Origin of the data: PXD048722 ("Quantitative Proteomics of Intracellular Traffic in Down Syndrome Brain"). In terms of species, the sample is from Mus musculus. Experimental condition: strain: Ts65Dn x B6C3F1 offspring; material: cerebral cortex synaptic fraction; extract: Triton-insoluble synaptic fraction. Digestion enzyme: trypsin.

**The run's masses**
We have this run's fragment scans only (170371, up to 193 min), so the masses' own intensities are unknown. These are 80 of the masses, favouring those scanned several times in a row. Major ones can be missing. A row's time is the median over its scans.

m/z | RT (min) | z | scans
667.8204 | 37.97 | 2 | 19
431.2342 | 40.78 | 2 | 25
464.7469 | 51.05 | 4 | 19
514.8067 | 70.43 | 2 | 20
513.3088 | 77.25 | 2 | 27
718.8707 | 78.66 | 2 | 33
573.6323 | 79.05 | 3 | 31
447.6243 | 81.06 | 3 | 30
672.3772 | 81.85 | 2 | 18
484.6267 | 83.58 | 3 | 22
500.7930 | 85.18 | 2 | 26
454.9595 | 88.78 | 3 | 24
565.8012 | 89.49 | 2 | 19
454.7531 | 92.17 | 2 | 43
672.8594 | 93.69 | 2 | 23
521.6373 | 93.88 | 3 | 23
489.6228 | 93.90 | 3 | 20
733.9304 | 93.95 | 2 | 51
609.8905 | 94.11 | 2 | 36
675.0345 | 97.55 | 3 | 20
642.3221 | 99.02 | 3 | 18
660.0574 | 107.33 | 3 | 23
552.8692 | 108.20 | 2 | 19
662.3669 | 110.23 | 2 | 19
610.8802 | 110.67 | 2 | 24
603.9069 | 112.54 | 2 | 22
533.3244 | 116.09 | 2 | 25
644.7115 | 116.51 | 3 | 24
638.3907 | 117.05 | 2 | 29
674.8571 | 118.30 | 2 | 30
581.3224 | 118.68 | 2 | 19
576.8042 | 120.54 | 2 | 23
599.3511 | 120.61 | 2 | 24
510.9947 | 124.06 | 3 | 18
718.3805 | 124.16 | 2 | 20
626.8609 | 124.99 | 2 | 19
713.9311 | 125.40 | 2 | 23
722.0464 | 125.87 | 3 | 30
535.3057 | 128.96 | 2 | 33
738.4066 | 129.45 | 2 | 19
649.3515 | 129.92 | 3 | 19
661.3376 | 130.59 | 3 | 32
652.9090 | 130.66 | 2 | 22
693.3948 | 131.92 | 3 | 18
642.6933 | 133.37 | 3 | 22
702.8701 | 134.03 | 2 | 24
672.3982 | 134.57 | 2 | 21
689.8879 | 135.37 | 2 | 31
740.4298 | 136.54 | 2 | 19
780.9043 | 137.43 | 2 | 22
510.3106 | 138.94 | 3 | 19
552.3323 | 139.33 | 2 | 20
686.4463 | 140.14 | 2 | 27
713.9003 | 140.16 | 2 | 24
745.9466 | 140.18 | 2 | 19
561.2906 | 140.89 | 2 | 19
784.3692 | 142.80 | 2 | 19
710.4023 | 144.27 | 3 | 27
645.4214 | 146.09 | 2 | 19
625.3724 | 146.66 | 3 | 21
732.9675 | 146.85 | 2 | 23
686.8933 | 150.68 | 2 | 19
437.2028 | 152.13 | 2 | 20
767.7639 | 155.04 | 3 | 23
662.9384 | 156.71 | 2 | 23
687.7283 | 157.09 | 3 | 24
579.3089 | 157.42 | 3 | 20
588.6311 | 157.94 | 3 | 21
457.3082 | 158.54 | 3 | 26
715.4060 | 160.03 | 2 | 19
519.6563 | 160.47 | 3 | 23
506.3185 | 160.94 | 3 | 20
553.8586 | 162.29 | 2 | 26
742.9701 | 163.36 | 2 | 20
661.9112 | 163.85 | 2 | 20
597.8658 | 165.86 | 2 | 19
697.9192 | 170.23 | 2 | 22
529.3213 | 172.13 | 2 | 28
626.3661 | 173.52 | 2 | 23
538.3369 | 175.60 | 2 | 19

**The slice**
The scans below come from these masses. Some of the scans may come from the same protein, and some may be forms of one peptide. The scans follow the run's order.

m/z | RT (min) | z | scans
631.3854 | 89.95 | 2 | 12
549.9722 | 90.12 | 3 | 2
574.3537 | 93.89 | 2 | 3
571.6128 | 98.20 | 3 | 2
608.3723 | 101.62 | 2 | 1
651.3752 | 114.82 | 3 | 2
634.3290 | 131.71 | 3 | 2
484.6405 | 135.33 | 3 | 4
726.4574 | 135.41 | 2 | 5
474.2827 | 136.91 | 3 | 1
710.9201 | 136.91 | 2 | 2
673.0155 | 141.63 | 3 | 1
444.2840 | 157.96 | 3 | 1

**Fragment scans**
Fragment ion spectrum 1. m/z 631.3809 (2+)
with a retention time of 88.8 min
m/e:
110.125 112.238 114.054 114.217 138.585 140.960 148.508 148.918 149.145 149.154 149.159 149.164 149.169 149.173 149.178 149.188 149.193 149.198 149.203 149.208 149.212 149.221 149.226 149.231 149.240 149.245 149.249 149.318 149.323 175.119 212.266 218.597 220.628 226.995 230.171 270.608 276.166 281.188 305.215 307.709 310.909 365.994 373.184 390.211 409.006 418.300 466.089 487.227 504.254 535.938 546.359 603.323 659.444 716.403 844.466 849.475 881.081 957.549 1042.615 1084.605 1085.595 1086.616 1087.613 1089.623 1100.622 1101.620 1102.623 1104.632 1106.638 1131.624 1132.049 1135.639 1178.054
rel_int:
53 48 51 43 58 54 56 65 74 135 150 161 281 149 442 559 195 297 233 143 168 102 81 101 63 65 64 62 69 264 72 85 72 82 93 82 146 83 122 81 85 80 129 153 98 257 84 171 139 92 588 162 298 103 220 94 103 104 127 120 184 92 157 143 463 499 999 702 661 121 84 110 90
Peak annotations: y1 +R 175.119; y2 +T 276.166; y3 +N 390.211; y4 +N 504.254; y5 +V 603.323; y6 +I 716.403; y7 +Q 844.466; b1 +[TMTpro]-L 418.300; b2 +Q 546.359; b3 +I 659.444; y3-NH3 373.184; y4-NH3 487.227; intact tag 305.215
Top hit: [TMTpro]-LQIVNNTR
How sure: 99%
Protein: Isoform 2 of Proto-oncogene tyrosine-protein kinase Src (Src, P05480-1)

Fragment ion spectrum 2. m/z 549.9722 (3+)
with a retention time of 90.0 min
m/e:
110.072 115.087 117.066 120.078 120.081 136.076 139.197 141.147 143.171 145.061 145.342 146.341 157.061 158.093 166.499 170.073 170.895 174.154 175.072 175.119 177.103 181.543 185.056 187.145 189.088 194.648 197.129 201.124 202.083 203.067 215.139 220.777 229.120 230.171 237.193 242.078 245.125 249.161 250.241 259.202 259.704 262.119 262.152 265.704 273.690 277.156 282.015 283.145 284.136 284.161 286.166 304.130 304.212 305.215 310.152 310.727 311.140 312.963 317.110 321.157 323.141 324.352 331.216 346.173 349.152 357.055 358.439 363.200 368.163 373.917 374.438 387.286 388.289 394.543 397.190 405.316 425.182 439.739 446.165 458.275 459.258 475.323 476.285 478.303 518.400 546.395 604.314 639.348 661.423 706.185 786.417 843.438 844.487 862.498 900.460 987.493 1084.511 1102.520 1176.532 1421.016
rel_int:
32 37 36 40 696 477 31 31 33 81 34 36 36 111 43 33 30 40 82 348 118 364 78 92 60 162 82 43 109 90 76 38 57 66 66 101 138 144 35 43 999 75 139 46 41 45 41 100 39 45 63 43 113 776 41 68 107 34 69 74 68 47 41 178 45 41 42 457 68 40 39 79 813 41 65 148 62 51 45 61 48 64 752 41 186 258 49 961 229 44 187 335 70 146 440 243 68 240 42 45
Peak annotations: y1 +R 175.119; y2 +S 262.152; y3 +T 363.200; y4 +I 476.285; y5 +Y 639.348; y6 +F 786.417; y7 +G 843.438; y8 +G 900.460; y9 +S 987.493; y10 +D 1102.520; b2 +[TMTpro]-KL 546.395; b3 +D 661.423; b3(2+) 331.216; b6 +SGG 862.498; y1-NH3 158.093; y2-NH3 245.125; y3-NH3 346.173; y4-H2O 458.275; y4-NH3 459.258; y10-H2O 1084.511; b6-H2O 844.487; a1 405.316; a2 518.400; int(SG-CO) 117.066; int(SG) 145.061; int(DS-CO) 175.072; int(DS-H2O) 185.056; int(IT-CO) 187.145; int(TS) 189.088; int(IT-H2O) 197.129; int(LD-CO) 201.124; int(SGG) 202.083; int(DS) 203.067; int(IT) 215.139; int(LD) 229.120; int(YI-CO) 249.161; int(GGF) 262.119; int(YI) 277.156; int(FY-CO) 283.145; int(FY) 311.140; int(DSGG) 317.110; int(SGGF) 349.152; int(GFY) 368.163; int(GGFY) 425.182; immonium F 120.081; immonium Y 136.076; intact tag 305.215
Top hit: [TMTpro]-KLDSGGFYITSR
How sure: 55%
Alternatives: K[TMTpro]LDSGGFYITSR (prob. 45%)
Protein: Isoform 2 of Proto-oncogene tyrosine-protein kinase Src (Src, P05480-1) (or a close relative)

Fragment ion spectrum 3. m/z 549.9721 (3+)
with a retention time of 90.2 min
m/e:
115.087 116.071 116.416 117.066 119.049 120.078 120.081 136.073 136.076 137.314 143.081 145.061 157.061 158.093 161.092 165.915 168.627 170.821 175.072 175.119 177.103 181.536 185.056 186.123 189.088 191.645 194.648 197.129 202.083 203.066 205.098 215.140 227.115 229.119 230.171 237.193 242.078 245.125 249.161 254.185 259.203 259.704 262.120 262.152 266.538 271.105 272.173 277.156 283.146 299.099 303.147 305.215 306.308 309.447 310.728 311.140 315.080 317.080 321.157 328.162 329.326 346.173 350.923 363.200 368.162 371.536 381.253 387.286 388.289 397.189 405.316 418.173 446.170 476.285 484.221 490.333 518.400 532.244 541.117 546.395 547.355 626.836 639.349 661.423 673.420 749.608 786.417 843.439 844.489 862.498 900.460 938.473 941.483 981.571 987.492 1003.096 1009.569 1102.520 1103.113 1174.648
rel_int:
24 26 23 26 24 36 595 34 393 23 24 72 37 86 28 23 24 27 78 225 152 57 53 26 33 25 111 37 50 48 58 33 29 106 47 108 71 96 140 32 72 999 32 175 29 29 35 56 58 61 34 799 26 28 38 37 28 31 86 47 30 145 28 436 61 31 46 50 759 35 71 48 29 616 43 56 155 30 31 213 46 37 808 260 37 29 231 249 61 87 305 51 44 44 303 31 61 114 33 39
Peak annotations: y1 +R 175.119; y2 +S 262.152; y3 +T 363.200; y4 +I 476.285; y5 +Y 639.349; y6 +F 786.417; y7 +G 843.439; y8 +G 900.460; y9 +S 987.492; y10 +D 1102.520; b2 +K[TMTpro]L 546.395; b3 +D 661.423; b6 +SGG 862.498; b7 +F 1009.569; y1-NH3 158.093; y2-NH3 245.125; y3-NH3 346.173; b6-H2O 844.489; a1 405.316; a2 518.400; a7 981.571; int(SG-CO) 117.066; int(SG) 145.061; int(TS-CO) 161.092; int(DS-CO) 175.072; int(GF-CO) 177.103; int(DS-H2O) 185.056; int(TS) 189.088; int(IT-H2O) 197.129; int(SGG) 202.083; int(DS) 203.066; int(GF) 205.098; int(IT) 215.140; int(LD) 229.119; int(YI-CO) 249.161; int(GGF) 262.120; int(YI) 277.156; int(FY-CO) 283.146; int(FY) 311.140; int(GFY) 368.162; immonium F 120.081; immonium Y 136.076; intact tag 305.215
Top hit: K[TMTpro]LDSGGFYITSR
How sure: 65%
Alternatives: [TMTpro]-KLDSGGFYITSR (prob. 35%)
Protein: Isoform 2 of Proto-oncogene tyrosine-protein kinase Src (Src, P05480-1) (or a close relative)

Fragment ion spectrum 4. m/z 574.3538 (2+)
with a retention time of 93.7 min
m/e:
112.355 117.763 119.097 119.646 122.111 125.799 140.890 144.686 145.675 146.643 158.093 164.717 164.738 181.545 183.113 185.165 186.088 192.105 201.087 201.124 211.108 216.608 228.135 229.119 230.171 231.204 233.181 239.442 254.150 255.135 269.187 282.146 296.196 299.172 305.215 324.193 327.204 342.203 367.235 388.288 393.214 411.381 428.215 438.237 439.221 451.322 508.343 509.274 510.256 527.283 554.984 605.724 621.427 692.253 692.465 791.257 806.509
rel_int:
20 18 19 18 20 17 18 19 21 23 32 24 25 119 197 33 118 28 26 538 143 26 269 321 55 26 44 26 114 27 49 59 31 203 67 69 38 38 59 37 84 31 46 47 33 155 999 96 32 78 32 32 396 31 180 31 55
Peak annotations: y1 +K[TMTpro] 451.322; y2 +G 508.343; y3 +L 621.427; y4 +A 692.465; y5 +N 806.509; b2 +EV 229.119; b3 +L 342.203; b5 +NA 527.283; b2-H2O 211.108; b3-H2O 324.193; b4-H2O 438.237; b4-NH3 439.221; b5-H2O 509.274; b5-NH3 510.256; a2 201.124; int(NA-CO) 158.093; int(NA) 186.088; int(LN) 228.135; int(LNA) 299.172; int(VLN) 327.204; intact tag 305.215
Top hit: EVLNALGK[TMTpro]
How sure: 99%
Protein: Amine oxidase [flavin-containing] A (Maoa, Q64133)

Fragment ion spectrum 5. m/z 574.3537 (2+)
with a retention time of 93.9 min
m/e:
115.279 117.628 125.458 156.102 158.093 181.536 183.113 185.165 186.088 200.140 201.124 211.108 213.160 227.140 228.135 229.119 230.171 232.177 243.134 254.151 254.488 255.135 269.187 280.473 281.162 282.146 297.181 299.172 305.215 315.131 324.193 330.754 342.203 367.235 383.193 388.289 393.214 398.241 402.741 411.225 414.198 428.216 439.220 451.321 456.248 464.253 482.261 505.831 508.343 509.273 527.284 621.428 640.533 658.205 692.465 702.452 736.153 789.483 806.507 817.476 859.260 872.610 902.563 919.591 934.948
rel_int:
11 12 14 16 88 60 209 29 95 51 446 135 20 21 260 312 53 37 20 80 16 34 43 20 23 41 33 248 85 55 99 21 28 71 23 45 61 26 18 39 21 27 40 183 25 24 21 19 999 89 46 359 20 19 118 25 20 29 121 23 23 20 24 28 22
Same precursor as scan 4 and at about the same time. Recurring here: scan 4's b2, b3, b5, y1, y2, y3, y4 and y5.
Peak annotations: y1 +K[TMTpro] 451.321; y2 +G 508.343; y3 +L 621.428; y4 +A 692.465; y5 +N 806.507; y6 +L 919.591; b2 +EV 229.119; b3 +L 342.203; b4 +N 456.248; b5 +A 527.284; y5-NH3 789.483; y6-NH3 902.563; b2-H2O 211.108; b3-H2O 324.193; b4-NH3 439.220; b5-H2O 509.273; a2 201.124; int(NA-CO) 158.093; int(VL-CO) 185.165; int(NA) 186.088; int(LN-CO) 200.140; int(VL) 213.160; int(LN) 228.135; int(LNA) 299.172; int(VLNA) 398.241; intact tag 305.215
Top hit: EVLNALGK[TMTpro]
How sure: 99%
Protein: Amine oxidase [flavin-containing] A (Maoa, Q64133)

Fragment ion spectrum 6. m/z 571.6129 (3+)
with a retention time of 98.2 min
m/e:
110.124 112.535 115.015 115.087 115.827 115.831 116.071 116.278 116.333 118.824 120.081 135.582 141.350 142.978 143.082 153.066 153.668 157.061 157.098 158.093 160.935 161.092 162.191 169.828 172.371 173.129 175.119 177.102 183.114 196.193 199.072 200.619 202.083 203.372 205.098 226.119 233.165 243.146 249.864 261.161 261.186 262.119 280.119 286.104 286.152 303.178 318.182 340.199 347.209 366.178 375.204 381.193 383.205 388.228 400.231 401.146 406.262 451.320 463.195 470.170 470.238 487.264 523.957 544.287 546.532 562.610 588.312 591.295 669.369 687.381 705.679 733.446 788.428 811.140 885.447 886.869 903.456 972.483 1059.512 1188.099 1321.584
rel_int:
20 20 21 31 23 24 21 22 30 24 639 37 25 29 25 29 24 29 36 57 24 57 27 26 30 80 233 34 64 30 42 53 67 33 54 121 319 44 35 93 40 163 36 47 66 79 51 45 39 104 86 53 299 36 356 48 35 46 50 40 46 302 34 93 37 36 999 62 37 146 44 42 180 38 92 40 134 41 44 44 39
Peak annotations: y1 +R 175.119; y2 +Q 303.178; y3 +P 400.231; y3(2+) 200.619; y4 +S 487.264; y5 +T 588.312; y6 +V 687.381; y7 +T 788.428; y8 +D 903.456; b2 +LF 261.161; b3 +G 318.182; b4 +G 375.204; y1-NH3 158.093; y2-NH3 286.152; y3-NH3 383.205; y4-NH3 470.238; y6-H2O 669.369; y8-H2O 885.447; y9-H2O 972.483; y10-H2O 1059.512; a2 233.165; a4 347.209; int(FG-CO) 177.102; int(NS) 202.083; int(FG) 205.098; int(PQ) 226.119; int(FN) 262.119; immonium F 120.081
Top hit: LFGGFNSSDTVTSPQR
How sure: 99%
Protein: Isoform 2 of Proto-oncogene tyrosine-protein kinase Src (Src, P05480-1) (or a close relative)

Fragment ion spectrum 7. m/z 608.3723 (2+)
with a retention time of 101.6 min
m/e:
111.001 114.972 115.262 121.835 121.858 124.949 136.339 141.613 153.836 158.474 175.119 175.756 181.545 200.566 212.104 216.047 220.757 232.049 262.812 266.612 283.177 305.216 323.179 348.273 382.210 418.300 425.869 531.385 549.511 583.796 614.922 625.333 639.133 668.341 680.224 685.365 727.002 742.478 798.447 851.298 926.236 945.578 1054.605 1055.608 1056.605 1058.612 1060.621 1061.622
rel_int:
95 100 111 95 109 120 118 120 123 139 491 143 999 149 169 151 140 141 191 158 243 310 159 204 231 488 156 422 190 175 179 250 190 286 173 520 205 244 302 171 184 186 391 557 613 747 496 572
Peak annotations: none made
Top hit: none found

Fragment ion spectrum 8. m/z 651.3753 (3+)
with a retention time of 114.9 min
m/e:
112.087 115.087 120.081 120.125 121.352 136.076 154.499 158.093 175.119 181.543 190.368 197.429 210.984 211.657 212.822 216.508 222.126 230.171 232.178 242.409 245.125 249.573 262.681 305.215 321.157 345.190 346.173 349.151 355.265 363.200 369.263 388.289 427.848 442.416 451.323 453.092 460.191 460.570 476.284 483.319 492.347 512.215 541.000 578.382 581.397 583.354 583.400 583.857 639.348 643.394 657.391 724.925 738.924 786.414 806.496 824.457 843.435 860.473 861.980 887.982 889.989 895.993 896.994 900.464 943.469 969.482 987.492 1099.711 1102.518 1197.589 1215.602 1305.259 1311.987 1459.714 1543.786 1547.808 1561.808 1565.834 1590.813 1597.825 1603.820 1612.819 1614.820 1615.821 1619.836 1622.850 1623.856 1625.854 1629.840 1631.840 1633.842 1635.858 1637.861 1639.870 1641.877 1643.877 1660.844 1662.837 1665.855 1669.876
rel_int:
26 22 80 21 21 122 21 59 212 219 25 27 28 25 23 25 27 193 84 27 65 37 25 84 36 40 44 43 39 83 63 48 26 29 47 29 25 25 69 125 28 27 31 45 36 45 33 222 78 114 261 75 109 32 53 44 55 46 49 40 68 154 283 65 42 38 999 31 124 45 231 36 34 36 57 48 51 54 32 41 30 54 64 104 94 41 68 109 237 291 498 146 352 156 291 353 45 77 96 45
Peak annotations: y1 +R 175.119; y3 +TS 363.200; y4 +I 476.284; y5 +Y 639.348; y6 +F 786.414; y7 +G 843.435; y8 +G 900.464; y9 +S 987.492; y10 +D 1102.518; y11 +L 1215.602; b1(2+) +[TMTpro]-K[TMTpro] 369.263; b3(2+) +LD 483.319; b6(2+) +SGG 583.857; b7(2+) +F 657.391; b8(2+) +Y 738.924; y1-NH3 158.093; y2-NH3 245.125; y3-H2O 345.190; y3-NH3 346.173; y9-H2O 969.482; y11-H2O 1197.589; int(SGGF) 349.151; immonium R-NH3 112.087; immonium F 120.081; immonium Y 136.076; intact tag 305.215
Top hit: [TMTpro]-K[TMTpro]LDSGGFYITSR
How sure: 99%
Protein: Isoform 2 of Proto-oncogene tyrosine-protein kinase Src (Src, P05480-1) (or a close relative)

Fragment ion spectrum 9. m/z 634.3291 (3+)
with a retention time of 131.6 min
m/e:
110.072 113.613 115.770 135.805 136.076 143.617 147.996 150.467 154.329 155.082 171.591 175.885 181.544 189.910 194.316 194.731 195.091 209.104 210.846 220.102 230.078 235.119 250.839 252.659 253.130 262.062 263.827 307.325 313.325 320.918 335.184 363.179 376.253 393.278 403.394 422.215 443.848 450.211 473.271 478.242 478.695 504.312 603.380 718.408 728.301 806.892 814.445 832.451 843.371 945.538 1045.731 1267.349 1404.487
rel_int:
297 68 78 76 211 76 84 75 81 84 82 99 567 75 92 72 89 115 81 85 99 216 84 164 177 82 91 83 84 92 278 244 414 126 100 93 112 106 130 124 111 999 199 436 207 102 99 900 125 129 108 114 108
Peak annotations: y2 +HP 253.130; y5 +PGA 478.242; y8 +YDS 843.371; b1 +[TMTpro]-A 376.253; b2 +Q 504.312; b3 +V 603.380; b4 +D 718.408; b5 +N 832.451; b6 +L 945.538; y2-H2O 235.119; y4-H2O 363.179; b5-H2O 814.445; int(PG) 155.082; int(AH) 209.104; int(DN) 230.078; immonium H 110.072; immonium Y 136.076
Top hit: [TMTpro]-AQVDNLLYDSPGAHP
How sure: 99%
Protein: Spermatogenesis-associated protein 2-like protein (Spata2l, Q8BNN1)

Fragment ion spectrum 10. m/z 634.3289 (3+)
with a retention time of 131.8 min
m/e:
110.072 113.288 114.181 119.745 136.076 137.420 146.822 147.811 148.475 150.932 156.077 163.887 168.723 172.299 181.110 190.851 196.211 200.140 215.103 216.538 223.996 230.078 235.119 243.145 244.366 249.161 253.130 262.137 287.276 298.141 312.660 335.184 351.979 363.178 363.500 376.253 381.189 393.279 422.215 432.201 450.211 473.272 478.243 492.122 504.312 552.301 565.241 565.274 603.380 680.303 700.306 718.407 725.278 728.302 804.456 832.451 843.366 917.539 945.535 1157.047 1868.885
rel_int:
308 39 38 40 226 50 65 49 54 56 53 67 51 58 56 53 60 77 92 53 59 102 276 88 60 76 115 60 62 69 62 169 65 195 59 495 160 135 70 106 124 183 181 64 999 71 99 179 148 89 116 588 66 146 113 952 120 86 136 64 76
The same precursor as scan 9 and at about the same time. Recurring here: that scan's b2, b3, b4, b5, b6, y2, y5 and y8.
Peak annotations: y2 +HP 253.130; y4 +GA 381.189; y5 +P 478.243; y6 +S 565.274; y7 +D 680.303; y8 +Y 843.366; b1 +[TMTpro]-A 376.253; b2 +Q 504.312; b3 +V 603.380; b4 +D 718.407; b5 +N 832.451; b6 +L 945.535; y2-H2O 235.119; y4-H2O 363.178; a5 804.456; a6 917.539; int(VD) 215.103; int(DN) 230.078; immonium H 110.072; immonium Y 136.076
Top hit: [TMTpro]-AQVDNLLYDSPGAHP
How sure: 99%
Protein: Spermatogenesis-associated protein 2-like protein (Spata2l, Q8BNN1)

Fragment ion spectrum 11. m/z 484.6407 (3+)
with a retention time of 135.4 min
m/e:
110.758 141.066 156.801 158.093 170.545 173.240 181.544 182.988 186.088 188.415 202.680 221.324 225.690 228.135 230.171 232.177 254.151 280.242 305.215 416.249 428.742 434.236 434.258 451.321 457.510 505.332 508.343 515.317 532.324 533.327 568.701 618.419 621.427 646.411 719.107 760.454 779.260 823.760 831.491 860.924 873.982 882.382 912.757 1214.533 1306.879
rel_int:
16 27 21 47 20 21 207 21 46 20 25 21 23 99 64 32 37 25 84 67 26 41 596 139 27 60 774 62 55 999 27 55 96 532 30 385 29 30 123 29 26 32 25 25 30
Compared with scan 4, this peptide measures about 304.21 Da heavier. Shared peaks include scan 4's y1, y2 and y3. Moved by the same mass: that scan's b2 to 533.327, b3 to 646.411, b5 to 831.491.
Peak annotations: y1 +K[TMTpro] 451.321; y2 +G 508.343; y3 +L 621.427; b1 +[TMTpro]-E 434.258; b2 +V 533.327; b3 +L 646.411; b4 +N 760.454; b5 +A 831.491; b2-H2O 515.317; a2 505.332; a3 618.419; int(NA-CO) 158.093; int(NA) 186.088; int(LN) 228.135; intact tag 305.215
Top hit: [TMTpro]-EVLNALGK[TMTpro]
How sure: 99%
Protein: Amine oxidase [flavin-containing] A (Maoa, Q64133)

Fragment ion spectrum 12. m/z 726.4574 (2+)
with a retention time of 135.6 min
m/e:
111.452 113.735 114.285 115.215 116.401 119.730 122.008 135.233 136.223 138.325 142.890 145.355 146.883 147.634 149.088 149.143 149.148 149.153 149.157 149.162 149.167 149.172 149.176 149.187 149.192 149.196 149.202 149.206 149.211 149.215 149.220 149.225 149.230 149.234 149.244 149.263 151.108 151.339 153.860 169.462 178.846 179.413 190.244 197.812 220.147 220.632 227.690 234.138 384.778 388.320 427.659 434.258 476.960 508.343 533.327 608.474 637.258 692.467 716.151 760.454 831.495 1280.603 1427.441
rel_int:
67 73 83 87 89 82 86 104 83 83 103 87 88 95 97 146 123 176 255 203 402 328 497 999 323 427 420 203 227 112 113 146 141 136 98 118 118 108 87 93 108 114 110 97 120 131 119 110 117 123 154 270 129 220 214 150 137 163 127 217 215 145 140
Same neutral mass as scan 11, in a different charge state and at about the same time. The peaks in common include that scan's b1, b2, b4, b5 and y2.
Peak annotations: y2 +GK[TMTpro] 508.343; y4 +AL 692.467; b1 +[TMTpro]-E 434.258; b2 +V 533.327; b4 +LN 760.454; b5 +A 831.495
Top hit: [TMTpro]-EVLNALGK[TMTpro]
How sure: 90%
Protein: Amine oxidase [flavin-containing] A (Maoa, Q64133)

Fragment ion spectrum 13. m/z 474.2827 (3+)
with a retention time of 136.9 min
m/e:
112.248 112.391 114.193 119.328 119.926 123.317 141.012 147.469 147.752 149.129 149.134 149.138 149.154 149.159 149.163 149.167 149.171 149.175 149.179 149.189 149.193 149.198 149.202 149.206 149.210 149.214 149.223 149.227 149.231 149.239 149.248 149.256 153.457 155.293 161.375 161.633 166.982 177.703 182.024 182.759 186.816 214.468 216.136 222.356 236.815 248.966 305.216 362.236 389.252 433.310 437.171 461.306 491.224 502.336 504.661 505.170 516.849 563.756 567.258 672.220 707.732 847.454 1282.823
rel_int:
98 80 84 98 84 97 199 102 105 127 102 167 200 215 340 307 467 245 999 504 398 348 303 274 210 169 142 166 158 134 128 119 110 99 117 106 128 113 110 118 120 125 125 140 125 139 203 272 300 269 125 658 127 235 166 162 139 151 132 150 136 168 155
Peak annotations: y3 +LTR 389.252; y4 +L 502.336; y7 +SEE 847.454; b1 +[TMTpro]-G 362.236; b2 +V 461.306; a2 433.310; intact tag 305.216
Top hit: [TMTpro]-GVLSEELLTR
How sure: 98%
Protein: Spermatogenesis-associated protein 2-like protein (Spata2l, Q8BNN1)

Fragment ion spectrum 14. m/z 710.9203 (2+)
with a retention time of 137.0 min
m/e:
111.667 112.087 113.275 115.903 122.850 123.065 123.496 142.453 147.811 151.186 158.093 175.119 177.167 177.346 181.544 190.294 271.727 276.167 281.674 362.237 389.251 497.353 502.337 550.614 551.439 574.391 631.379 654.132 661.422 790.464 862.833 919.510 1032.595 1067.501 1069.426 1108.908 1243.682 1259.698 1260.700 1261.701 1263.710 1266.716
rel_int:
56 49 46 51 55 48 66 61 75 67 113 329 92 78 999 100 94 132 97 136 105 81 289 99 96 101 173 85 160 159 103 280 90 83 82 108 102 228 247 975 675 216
Same neutral mass as scan 13, in a different charge state and at about the same time. Shared peaks include scan 13's b1, y3 and y4.
Peak annotations: y1 +R 175.119; y2 +T 276.167; y3 +L 389.251; y4 +L 502.337; y5 +E 631.379; b1 +[TMTpro]-G 362.237; b3 +VL 574.391; b4 +S 661.422; b5 +E 790.464; b6 +E 919.510; b7 +L 1032.595; y1-NH3 158.093; immonium R-NH3 112.087
Top hit: [TMTpro]-GVLSEELLTR
How sure: 99%
Protein: Spermatogenesis-associated protein 2-like protein (Spata2l, Q8BNN1)

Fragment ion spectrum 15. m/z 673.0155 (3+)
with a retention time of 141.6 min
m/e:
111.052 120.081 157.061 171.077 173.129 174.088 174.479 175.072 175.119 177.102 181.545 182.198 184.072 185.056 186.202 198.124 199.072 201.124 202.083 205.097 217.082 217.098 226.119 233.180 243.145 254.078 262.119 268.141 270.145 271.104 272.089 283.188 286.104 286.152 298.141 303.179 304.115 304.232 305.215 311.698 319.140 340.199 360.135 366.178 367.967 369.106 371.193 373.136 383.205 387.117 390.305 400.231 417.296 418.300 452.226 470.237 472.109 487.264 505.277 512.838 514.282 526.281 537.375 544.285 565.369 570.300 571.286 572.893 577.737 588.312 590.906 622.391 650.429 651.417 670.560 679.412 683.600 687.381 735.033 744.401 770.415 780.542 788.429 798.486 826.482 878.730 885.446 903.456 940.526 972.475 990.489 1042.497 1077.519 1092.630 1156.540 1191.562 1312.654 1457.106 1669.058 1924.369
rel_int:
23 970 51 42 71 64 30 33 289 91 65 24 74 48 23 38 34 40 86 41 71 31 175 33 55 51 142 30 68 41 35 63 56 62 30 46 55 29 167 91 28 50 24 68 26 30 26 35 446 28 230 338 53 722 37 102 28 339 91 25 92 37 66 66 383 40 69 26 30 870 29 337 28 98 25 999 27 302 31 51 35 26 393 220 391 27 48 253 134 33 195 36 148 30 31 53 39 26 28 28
Relative to scan 6, the neutral mass is about 304.21 Da heavier. Shared peaks include that scan's y1, y2, y3, y4, y5, y6, y7 and y8. Shifted by that mass: scan 6's b2 to 565.369, b3 to 622.391, b4 to 679.412.
Peak annotations: y1 +R 175.119; y2 +Q 303.179; y3 +P 400.231; y4 +S 487.264; y5 +T 588.312; y6 +V 687.381; y7 +T 788.429; y8 +D 903.456; y9 +S 990.489; y10 +S 1077.519; y11 +N 1191.562; b1 +[TMTpro]-L 418.300; b2 +F 565.369; b3 +G 622.391; b4 +G 679.412; b5 +F 826.482; b6 +N 940.526; y2-NH3 286.152; y3-NH3 383.205; y4-NH3 470.237; y5-H2O 570.300; y5-NH3 571.286; y7-H2O 770.415; y8-H2O 885.446; y9-H2O 972.475; b10-H2O 1312.654; a1 390.305; a2 537.375; a4 651.417; a5 798.486; int(SS-H2O) 157.061; int(TV-CO) 173.129; int(NS-CO) 174.088; int(SS) 175.072; int(FG-CO) 177.102; int(NS-H2O) 184.072; int(PQ-CO) 198.124; int(DT-H2O) 199.072; int(TV) 201.124; int(NS) 202.083; int(FG) 205.097; int(DT) 217.082; int(PQ) 226.119; int(FN) 262.119; int(SDT-H2O) 286.104; int(SDT) 304.115; int(GFN) 319.140; immonium F 120.081; intact tag 305.215
Top hit: [TMTpro]-LFGGFNSSDTVTSPQR
How sure: 99%
Protein: Isoform 2 of Proto-oncogene tyrosine-protein kinase Src (Src, P05480-1) (or a close relative)

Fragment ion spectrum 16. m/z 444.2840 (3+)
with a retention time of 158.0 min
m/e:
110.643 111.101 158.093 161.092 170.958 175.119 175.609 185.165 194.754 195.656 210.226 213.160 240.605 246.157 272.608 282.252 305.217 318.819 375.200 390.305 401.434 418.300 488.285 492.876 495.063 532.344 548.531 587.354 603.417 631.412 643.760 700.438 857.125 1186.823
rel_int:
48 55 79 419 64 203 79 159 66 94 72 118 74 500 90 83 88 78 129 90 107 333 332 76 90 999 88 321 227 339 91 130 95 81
Peak annotations: y1 +R 175.119; y2 +A 246.157; y3 +E 375.200; y4 +L 488.285; y5 +V 587.354; y6 +L 700.438; b1 +[TMTpro]-I 418.300; b2 +N 532.344; b3 +V 631.412; y1-NH3 158.093; a1 390.305; a3 603.417; int(VL-CO) 185.165; int(VL) 213.160; intact tag 305.217
Top hit: [TMTpro]-INVLVLEAR
How sure: 99%
Protein: Amine oxidase [flavin-containing] A (Maoa, Q64133)

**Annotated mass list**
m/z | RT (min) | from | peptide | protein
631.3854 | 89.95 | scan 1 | [TMTpro]-LQIVNNTR | Src
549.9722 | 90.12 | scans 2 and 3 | K[TMTpro]LDSGGFYITSR (site uncertain) | Src (or a close relative)
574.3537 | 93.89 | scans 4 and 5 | EVLNALGK[TMTpro] | Maoa
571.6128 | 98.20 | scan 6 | LFGGFNSSDTVTSPQR | Src (or a close relative)
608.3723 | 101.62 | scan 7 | unlabelled | -
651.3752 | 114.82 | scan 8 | [TMTpro]-K[TMTpro]LDSGGFYITSR | Src (or a close relative)
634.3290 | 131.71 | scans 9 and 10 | [TMTpro]-AQVDNLLYDSPGAHP | Spata2l
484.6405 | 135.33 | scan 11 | [TMTpro]-EVLNALGK[TMTpro] | Maoa
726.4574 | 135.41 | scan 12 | [TMTpro]-EVLNALGK[TMTpro] | Maoa
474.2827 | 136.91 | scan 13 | [TMTpro]-GVLSEELLTR | Spata2l
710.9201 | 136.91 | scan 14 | [TMTpro]-GVLSEELLTR | Spata2l
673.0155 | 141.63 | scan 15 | [TMTpro]-LFGGFNSSDTVTSPQR | Src (or a close relative)
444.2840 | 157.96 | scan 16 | [TMTpro]-INVLVLEAR | Maoa

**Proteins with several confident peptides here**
- Scans 1, 2, 3, 6, 8 and 15: 3 peptides of Isoform 2 of Proto-oncogene tyrosine-protein kinase Src (Src, P05480-1). These scans cover residues 62-77, 110-117 and 214-225 of its 541 residues. 2 of the peptides could also come from a close relative.
- Scans 4, 5, 11, 12 and 16: 2 peptides of Amine oxidase [flavin-containing] A (Maoa, Q64133). These scans cover residues 37-45 and 458-465 of its 526 residues.
- Scans 9, 10, 13 and 14: 2 peptides of Spermatogenesis-associated protein 2-like protein (Spata2l, Q8BNN1). These scans cover residues 113-122 and 412-426 of its 426 residues.